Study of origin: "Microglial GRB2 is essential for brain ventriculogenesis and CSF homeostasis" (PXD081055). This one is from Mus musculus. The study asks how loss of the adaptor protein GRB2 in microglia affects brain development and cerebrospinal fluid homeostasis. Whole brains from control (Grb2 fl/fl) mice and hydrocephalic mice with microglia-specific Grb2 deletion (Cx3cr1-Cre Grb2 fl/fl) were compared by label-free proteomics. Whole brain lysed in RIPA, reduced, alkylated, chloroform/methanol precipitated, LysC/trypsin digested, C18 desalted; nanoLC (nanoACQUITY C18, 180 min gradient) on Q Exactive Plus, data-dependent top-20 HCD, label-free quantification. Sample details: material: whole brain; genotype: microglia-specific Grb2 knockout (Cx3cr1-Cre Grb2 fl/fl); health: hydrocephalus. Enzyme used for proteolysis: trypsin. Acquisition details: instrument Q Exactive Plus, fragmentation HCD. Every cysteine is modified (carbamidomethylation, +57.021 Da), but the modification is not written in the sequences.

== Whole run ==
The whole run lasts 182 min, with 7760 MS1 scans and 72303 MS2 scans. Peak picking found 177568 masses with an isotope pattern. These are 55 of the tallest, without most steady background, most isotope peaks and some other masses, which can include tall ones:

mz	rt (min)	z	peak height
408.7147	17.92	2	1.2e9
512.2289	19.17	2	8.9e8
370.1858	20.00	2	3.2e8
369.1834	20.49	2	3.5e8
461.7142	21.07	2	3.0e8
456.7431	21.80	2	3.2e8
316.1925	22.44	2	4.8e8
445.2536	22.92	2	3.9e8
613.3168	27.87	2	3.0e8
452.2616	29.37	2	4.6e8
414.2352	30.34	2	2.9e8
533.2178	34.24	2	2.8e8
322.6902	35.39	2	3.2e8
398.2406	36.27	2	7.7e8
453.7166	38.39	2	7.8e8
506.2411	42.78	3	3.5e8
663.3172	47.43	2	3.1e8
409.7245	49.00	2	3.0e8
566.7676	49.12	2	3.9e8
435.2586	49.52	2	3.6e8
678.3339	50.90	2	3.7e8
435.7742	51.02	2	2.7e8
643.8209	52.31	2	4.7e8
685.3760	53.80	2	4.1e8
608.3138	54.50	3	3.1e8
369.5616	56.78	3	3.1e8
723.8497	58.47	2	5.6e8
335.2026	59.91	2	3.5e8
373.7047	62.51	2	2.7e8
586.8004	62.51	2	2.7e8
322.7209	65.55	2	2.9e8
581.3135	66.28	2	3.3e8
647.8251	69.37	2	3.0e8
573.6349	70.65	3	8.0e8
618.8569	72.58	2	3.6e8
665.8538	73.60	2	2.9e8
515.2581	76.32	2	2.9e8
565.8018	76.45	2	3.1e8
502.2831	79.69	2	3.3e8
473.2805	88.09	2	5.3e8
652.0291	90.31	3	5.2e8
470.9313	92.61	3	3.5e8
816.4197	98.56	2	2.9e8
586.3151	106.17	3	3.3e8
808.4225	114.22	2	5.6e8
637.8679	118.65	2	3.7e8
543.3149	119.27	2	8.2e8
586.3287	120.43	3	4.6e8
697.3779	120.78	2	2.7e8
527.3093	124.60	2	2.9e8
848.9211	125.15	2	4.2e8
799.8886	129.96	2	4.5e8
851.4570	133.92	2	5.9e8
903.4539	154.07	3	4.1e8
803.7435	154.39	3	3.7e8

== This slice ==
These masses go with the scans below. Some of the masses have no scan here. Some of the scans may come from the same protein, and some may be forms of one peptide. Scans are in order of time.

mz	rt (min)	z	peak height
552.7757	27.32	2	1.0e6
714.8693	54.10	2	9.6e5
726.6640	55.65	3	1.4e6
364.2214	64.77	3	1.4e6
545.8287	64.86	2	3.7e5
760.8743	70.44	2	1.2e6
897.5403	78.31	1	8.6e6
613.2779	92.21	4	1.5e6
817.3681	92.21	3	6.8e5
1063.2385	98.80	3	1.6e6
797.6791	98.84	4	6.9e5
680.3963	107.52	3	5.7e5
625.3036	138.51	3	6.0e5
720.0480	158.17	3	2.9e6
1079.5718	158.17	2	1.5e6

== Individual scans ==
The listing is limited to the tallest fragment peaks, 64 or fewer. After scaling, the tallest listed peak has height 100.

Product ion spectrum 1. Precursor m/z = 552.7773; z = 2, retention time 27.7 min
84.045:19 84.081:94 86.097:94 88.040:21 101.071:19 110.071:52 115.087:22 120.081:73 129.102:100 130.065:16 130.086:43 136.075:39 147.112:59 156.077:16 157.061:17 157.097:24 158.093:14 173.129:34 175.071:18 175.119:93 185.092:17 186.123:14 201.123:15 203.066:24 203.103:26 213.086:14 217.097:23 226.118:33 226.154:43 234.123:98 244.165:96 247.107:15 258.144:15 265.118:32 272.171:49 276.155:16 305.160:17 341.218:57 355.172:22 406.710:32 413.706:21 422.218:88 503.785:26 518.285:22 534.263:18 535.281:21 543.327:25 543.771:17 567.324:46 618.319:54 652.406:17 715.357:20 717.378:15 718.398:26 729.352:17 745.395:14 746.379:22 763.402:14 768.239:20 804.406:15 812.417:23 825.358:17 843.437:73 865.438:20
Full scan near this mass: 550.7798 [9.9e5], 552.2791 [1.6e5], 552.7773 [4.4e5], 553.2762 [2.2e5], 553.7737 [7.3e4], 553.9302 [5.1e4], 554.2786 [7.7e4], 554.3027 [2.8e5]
Putative IDs:
#1 SNGQTVIEEK (55%)
From: Rho guanine nucleotide exchange factor 7 (Arhgef7, Q9ES28), if the peptide is right
Assignments: imm(E-H2O) = 84.045, imm(K-NH3) = 84.081, imm(L/I) = 86.097, imm(Q) = 101.071, y1-H2O = 129.102, y1-NH3 = 130.086, y1 = 147.112, y2-H2O = 258.144, y2 = 276.155, y4 = 518.285, parent-H2O++ = 543.771, y6 = 718.398

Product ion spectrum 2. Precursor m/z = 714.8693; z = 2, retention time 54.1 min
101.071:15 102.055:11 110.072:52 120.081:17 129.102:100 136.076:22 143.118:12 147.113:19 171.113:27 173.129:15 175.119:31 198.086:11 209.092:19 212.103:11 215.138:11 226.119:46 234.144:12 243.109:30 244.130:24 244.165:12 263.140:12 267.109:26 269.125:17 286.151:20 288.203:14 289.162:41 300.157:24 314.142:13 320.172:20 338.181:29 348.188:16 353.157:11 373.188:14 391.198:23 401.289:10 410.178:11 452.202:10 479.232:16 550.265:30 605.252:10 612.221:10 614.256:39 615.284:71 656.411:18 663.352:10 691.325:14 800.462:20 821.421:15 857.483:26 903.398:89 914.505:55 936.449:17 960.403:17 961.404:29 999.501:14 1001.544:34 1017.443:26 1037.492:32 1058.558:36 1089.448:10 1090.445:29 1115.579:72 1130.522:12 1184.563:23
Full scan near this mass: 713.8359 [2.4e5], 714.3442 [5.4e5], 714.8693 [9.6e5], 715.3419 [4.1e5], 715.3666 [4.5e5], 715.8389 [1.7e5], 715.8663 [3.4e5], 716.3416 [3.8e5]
Putative IDs:
#1 AGGGAGGSGGSGPSAILR (90%)
From: Voltage-dependent calcium channel gamma-8 subunit (Cacng8, Q8VHW2)
Assignments: a2 = 101.071, y1 = 175.119, b4 = 243.109, a5 = 286.151, y2 = 288.203, b5 = 314.142, b6-H2O = 353.157, y3 = 401.289, b7-H2O = 410.178, y6 = 656.411, y8 = 800.462, y9 = 857.483, y10 = 914.505, y11 = 1001.544, y12 = 1058.558, y13 = 1115.579

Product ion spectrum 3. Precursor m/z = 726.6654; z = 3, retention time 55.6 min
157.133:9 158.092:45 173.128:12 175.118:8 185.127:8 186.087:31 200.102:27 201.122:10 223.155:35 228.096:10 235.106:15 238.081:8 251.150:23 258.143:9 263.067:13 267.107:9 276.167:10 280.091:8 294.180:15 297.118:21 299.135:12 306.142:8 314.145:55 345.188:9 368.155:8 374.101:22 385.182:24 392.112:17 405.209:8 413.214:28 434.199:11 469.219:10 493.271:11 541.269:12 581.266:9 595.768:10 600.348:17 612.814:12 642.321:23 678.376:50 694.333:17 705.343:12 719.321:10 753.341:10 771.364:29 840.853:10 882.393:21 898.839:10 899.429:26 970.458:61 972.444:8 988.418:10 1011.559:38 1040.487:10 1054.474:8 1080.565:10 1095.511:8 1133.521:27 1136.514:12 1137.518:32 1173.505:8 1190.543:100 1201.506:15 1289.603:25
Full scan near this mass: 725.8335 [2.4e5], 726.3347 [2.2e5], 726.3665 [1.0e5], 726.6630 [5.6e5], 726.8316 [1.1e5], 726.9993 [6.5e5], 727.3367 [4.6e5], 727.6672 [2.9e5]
Putative IDs:
#1 NAQAIEDM[Oxidation]VGYAQETQHEK (99%)
From: 26S proteasome non-ATPase regulatory subunit 1 (Psmd1, Q3TXS7)
Assignments: AI-CO internal = 157.133, a2 = 158.092, AI internal = 185.127, b2 = 186.087, AQ internal = 200.102, YA internal = 235.106, y2-H2O = 258.143, DM[Oxidation] internal = 263.067, HE internal = 267.107, b3-NH3 = 297.118, b3 = 314.145, b4-NH3 = 368.155, EDM[Oxidation]-H2O internal = 374.101, b4 = 385.182, EDM[Oxidation] internal = 392.112, y3 = 413.214, y4 = 541.269, y10++ = 595.768, y5 = 642.321, y6-H2O = 753.341, y6 = 771.364, y14++ = 840.853, y7-NH3 = 882.393, y7 = 899.429, y8 = 970.458, y9 = 1133.521, y10-NH3 = 1173.505, y10 = 1190.543, y11 = 1289.603

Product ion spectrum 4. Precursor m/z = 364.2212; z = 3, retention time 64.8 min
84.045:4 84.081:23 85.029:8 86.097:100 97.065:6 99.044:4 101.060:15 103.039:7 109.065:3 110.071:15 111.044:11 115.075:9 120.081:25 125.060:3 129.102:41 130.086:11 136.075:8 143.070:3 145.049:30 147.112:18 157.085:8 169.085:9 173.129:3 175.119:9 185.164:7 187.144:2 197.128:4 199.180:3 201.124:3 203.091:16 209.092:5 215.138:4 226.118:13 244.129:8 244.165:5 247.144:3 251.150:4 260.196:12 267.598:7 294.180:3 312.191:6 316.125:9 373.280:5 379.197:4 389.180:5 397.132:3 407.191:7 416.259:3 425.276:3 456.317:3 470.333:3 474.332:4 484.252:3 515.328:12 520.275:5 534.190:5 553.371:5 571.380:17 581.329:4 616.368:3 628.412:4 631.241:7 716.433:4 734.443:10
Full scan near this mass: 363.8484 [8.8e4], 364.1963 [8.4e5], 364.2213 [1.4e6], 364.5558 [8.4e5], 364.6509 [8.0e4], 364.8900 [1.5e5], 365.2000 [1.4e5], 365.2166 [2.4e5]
Putative IDs:
#1 LDKYPTLLK (99%)
From: Rho guanine nucleotide exchange factor 7 (Arhgef7, Q9ES28)
Assignments: imm(K-NH3) = 84.081, imm(L/I) = 86.097, y1-H2O = 129.102, y1-NH3 = 130.086, imm(Y) = 136.075, y1 = 147.112, y3++ = 187.144, a2 = 201.124, y2 = 260.196, PTL-H2O internal = 294.180, PTL internal = 312.191, y3 = 373.280, DKY internal = 407.191, PTLL internal = 425.276, y4-H2O = 456.317, y4 = 474.332, b4 = 520.275, y5-H2O = 553.371, y5 = 571.380, y6-H2O = 716.433, y6 = 734.443

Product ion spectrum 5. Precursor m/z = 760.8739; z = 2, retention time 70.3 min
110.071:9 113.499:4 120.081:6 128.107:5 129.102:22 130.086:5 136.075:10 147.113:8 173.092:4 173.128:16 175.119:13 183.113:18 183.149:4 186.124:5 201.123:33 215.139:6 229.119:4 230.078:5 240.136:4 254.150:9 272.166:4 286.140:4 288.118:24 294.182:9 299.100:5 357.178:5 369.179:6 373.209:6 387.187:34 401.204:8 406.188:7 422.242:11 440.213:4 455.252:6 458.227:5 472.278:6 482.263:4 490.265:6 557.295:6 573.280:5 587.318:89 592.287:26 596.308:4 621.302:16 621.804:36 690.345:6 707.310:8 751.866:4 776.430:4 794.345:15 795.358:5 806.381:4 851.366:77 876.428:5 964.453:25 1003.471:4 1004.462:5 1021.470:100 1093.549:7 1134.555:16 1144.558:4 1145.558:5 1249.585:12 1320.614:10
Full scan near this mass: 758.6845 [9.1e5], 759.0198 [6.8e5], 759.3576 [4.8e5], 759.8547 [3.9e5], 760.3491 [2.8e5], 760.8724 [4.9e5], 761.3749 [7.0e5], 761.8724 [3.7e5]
Putative IDs:
#1 VTADIGLGSDSVCAR (99%)
From: Rho guanine nucleotide exchange factor 7 (Arhgef7, Q9ES28)
Assignments: TA internal = 173.092, a2 = 173.128, y1 = 175.119, b2-H2O = 183.113, b2 = 201.123, DI internal = 229.119, b3-H2O = 254.150, DIG internal = 286.140, TAD internal = 288.118, ADIG internal = 357.178, b4-H2O = 369.179, b4 = 387.187, TADI internal = 401.204, y3 = 406.188, b5-H2O = 482.263, b6 = 557.295, y5 = 592.287, y6 = 707.310, parent-H2O++ = 751.866, y7 = 794.345, y8 = 851.366, y9 = 964.453, y10 = 1021.470, y11 = 1134.555, y12 = 1249.585, y13 = 1320.614

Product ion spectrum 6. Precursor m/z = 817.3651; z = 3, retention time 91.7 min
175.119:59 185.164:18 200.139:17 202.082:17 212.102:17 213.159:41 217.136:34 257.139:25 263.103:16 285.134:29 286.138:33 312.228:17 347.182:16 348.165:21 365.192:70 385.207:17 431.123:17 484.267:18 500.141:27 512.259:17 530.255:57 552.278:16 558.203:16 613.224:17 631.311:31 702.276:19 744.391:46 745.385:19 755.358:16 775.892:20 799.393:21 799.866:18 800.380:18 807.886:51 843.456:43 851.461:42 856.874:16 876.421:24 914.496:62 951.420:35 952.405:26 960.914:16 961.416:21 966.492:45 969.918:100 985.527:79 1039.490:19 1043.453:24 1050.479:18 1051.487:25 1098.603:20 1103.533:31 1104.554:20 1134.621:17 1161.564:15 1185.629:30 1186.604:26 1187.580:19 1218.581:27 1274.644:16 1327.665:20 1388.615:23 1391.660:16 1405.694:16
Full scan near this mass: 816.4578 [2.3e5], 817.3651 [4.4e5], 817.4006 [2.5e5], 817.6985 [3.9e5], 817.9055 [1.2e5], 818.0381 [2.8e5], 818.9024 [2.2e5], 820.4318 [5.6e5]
Putative IDs:
#1 INHFPEDTDYDHDSAEYLLR (90%)
From: Voltage-dependent calcium channel gamma-8 subunit (Cacng8, Q8VHW2)
Assignments: y1 = 175.119, a2 = 200.139, b3-H2O = 347.182, b3-NH3 = 348.165, b3 = 365.192, a4 = 484.267, b4 = 512.259, y9++ = 552.278, PEDTD internal = 558.203, y7 = 851.461, y14++ = 856.874, y16-H2O++ = 960.914, y16-NH3++ = 961.416, y8 = 966.492, y16++ = 969.918, y17++ = 1043.453, y9 = 1103.533, y10 = 1218.581

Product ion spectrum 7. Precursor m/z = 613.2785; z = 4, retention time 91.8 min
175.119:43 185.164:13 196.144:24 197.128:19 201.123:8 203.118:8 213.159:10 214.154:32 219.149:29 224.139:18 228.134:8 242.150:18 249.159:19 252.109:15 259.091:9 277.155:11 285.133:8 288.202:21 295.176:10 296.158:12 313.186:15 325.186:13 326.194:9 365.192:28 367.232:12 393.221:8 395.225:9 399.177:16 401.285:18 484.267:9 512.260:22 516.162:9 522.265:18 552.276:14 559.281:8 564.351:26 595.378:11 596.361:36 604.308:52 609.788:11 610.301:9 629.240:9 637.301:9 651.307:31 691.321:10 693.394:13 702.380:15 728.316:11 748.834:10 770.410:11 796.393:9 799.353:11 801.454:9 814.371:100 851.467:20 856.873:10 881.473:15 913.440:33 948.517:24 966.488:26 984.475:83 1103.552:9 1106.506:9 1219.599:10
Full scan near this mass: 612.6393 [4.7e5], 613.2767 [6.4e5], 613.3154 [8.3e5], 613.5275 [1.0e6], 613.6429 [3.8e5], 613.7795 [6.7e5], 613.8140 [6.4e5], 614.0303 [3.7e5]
The same neutral mass as scan 6, at another charge and at about the same time. The peaks in common include scan 6's b3, b4, y1, y7, y8, y9, y9++ and y14++.
Putative IDs:
#1 INHFPEDTDYDHDSAEYLLR (99%)
From: Voltage-dependent calcium channel gamma-8 subunit (Cacng8, Q8VHW2)
Assignments: y1 = 175.119, b2 = 228.134, y2 = 288.202, b5-H2O++ = 296.158, b3 = 365.192, NHF internal = 399.177, y3 = 401.285, a4 = 484.267, b4 = 512.260, y9++ = 552.276, y4 = 564.351, y10++ = 609.788, y11++ = 691.321, y5 = 693.394, y12++ = 748.834, y13++ = 799.353, y7 = 851.467, y14++ = 856.873, y8 = 966.488, y9 = 1103.552

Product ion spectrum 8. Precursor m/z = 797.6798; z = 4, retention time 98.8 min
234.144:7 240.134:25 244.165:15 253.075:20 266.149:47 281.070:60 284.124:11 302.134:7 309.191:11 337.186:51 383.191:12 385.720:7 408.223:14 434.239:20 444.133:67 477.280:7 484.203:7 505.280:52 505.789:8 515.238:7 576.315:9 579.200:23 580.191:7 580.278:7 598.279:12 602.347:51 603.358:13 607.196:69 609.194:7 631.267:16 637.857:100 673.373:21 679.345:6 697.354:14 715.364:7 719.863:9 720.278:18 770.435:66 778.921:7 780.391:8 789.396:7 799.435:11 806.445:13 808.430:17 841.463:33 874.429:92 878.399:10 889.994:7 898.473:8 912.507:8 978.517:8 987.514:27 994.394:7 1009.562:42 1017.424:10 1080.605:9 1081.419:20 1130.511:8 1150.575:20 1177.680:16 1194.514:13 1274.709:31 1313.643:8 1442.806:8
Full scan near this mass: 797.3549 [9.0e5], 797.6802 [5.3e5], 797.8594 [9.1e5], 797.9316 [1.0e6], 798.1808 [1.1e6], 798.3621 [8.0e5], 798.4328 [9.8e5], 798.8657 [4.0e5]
Putative IDs:
#1 EAASGVTVTVTGPPAAPAPAPAPPAPAAPAPGTLSK (90%)
From: Voltage-dependent calcium channel gamma-8 subunit (Cacng8, Q8VHW2)
Assignments: y2 = 234.144, PAA internal = 240.134, PPA internal = 266.149, PPAA internal = 337.186, y8++ = 385.720, PAAPA internal = 408.223, PPAAP internal = 434.239, y11++ = 505.280, b6 = 515.238, b7-H2O = 598.279, y6 = 602.347, y14++ = 637.857, y15++ = 673.373, b8-H2O = 697.354, b8 = 715.364, y8 = 770.435, y9 = 841.463, y20++ = 889.994, y10 = 912.507, y11 = 1009.562, y12 = 1080.605, y13 = 1177.680, y14 = 1274.709, y16 = 1442.806

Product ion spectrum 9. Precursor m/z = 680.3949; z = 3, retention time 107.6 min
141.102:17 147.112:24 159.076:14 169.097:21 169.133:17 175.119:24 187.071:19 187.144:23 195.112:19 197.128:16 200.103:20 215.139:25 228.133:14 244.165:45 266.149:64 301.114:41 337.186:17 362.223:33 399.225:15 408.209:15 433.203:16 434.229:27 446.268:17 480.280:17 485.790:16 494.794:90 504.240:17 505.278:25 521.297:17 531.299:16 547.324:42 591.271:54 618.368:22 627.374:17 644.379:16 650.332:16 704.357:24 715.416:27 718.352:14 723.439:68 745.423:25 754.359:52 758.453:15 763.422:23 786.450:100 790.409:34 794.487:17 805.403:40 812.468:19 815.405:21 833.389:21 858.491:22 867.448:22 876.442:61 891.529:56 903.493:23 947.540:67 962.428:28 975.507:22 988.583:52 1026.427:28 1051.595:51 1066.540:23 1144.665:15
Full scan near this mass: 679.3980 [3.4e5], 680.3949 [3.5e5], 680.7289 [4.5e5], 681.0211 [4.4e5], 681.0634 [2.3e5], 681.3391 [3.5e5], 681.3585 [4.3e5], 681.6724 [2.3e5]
Putative IDs:
#1 APAPPAPLAPPAPPAPPALTPK (98%)
From: EH domain-binding protein 1 (Ehbp1, Q69ZW3)
Assignments: a2 = 141.102, y1 = 147.112, b2 = 169.097, y2 = 244.165, PAP internal = 266.149, b4 = 337.186, y7++ = 362.223, y9++ = 446.268, PPALT internal = 480.280, y10-H2O++ = 485.790, y10++ = 494.794, b6 = 505.278, PPAPLA internal = 547.324, b8 = 715.416, y7 = 723.439, a9 = 758.453, b9 = 786.450, y9 = 891.529, y10 = 988.583, b12 = 1051.595

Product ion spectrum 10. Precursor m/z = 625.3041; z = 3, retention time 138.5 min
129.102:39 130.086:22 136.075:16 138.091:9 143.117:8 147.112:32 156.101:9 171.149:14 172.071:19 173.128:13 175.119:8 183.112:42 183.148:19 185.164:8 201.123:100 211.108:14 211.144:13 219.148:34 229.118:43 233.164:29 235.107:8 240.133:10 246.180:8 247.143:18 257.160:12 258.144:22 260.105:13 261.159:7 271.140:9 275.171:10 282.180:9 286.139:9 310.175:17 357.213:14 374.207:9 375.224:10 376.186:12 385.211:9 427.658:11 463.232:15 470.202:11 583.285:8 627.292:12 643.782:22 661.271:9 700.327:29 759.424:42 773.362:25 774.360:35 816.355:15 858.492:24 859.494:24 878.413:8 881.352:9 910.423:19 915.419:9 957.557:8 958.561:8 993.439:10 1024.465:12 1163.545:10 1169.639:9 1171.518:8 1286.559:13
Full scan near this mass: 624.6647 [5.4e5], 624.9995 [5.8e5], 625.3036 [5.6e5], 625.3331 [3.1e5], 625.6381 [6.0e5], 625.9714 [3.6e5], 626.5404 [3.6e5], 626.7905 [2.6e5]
Putative IDs:
#1 EVVFLDFNHFYGMQK (99%)
From: PI-PLC X domain-containing protein 3 (Plcxd3, Q8BLJ3)
Assignments: y1-H2O = 129.102, y1-NH3 = 130.086, imm(Y) = 136.075, y2++ = 138.091, y1 = 147.112, a2 = 201.123, b2-H2O = 211.108, b2 = 229.118, y2-H2O = 257.160, y2-NH3 = 258.144, y2 = 275.171, b3-H2O = 310.175, FLD internal = 376.186, y4 = 463.232, y10++ = 643.782, y11++ = 700.327, y6 = 773.362, y7 = 910.423, y8 = 1024.465, y10 = 1286.559
Likely also present: MQINAEEVVVGDLVEVK, 3+, precursor 624.66. Ions: y2 = 246.180, b2 = 260.105, y3 = 375.224, y7 = 759.424, b7 = 816.355, y8 = 858.492, b8 = 915.419, y9 = 957.557

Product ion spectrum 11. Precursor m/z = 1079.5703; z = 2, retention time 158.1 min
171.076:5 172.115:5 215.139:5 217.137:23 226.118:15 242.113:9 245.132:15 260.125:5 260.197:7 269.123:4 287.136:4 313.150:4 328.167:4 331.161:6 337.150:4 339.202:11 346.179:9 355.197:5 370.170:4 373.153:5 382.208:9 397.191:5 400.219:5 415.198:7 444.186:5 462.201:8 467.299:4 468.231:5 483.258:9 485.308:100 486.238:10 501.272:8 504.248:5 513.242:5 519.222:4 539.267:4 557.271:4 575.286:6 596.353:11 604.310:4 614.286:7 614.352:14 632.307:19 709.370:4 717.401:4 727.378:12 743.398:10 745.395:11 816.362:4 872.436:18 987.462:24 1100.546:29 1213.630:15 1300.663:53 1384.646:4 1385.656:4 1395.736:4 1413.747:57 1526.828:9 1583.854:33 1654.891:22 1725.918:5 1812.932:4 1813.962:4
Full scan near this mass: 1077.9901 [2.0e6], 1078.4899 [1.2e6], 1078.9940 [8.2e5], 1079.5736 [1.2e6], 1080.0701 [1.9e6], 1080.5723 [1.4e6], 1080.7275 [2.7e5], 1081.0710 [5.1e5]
Putative IDs:
#1 MITSAAGIISLLDEEEPQLK (99%)
From: 26S proteasome non-ATPase regulatory subunit 1 (Psmd1, Q3TXS7)
Assignments: IT internal = 215.139, a2 = 217.137, PQ internal = 226.118, TSA-H2O internal = 242.113, b2 = 245.132, TSA internal = 260.125, y2 = 260.197, SAAG internal = 287.136, b3-H2O = 328.167, TSAA internal = 331.161, PQL internal = 339.202, b3 = 346.179, b4-H2O = 415.198, y4-H2O = 467.299, y4 = 485.308, b5-H2O = 486.238, b5 = 504.248, b6-H2O = 557.271, b6 = 575.286, a7 = 604.310, y5 = 614.352, b7 = 632.307, a8 = 717.401, b8-H2O = 727.378, y6 = 743.398, b8 = 745.395, y7 = 872.436, y8 = 987.462, y9 = 1100.546, y10 = 1213.630, y11 = 1300.663, y12-H2O = 1395.736, y12 = 1413.747, y13 = 1526.828, y14 = 1583.854, y15 = 1654.891, y16 = 1725.918

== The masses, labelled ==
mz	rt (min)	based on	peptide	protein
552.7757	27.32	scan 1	SNGQTVIEEK (uncertain)	Arhgef7, if the peptide is right
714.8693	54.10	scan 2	AGGGAGGSGGSGPSAILR	Cacng8
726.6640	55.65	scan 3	NAQAIEDM[Oxidation]VGYAQETQHEK	Psmd1
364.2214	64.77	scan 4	LDKYPTLLK	Arhgef7
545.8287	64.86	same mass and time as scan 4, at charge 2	LDKYPTLLK	Arhgef7
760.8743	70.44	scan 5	VTADIGLGSDSVCAR	Arhgef7
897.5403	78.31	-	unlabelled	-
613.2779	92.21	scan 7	INHFPEDTDYDHDSAEYLLR	Cacng8
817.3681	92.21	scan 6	INHFPEDTDYDHDSAEYLLR	Cacng8
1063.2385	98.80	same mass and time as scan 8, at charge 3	EAASGVTVTVTGPPAAPAPAPAPPAPAAPAPGTLSK	Cacng8
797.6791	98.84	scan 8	EAASGVTVTVTGPPAAPAPAPAPPAPAAPAPGTLSK	Cacng8
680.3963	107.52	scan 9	APAPPAPLAPPAPPAPPALTPK	Ehbp1
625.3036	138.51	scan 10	EVVFLDFNHFYGMQK	Plcxd3
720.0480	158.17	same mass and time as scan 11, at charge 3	MITSAAGIISLLDEEEPQLK	Psmd1
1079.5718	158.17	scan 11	MITSAAGIISLLDEEEPQLK	Psmd1

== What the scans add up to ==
- Scans 2, 6, 7 and 8: 3 peptides of Voltage-dependent calcium channel gamma-8 subunit (Cacng8, Q8VHW2). These scans cover residues 103-122, 244-261 and 371-406 of its 423 residues.
- Scans 3 and 11: 2 peptides of 26S proteasome non-ATPase regulatory subunit 1 (Psmd1, Q3TXS7). These scans cover residues 1-20 and 525-543 of its 953 residues.
- Scans 4 and 5: 2 peptides of Rho guanine nucleotide exchange factor 7 (Arhgef7, Q9ES28). These scans cover residues 110-124 and 389-397 of its 862 residues. Scan 1 may belong here too.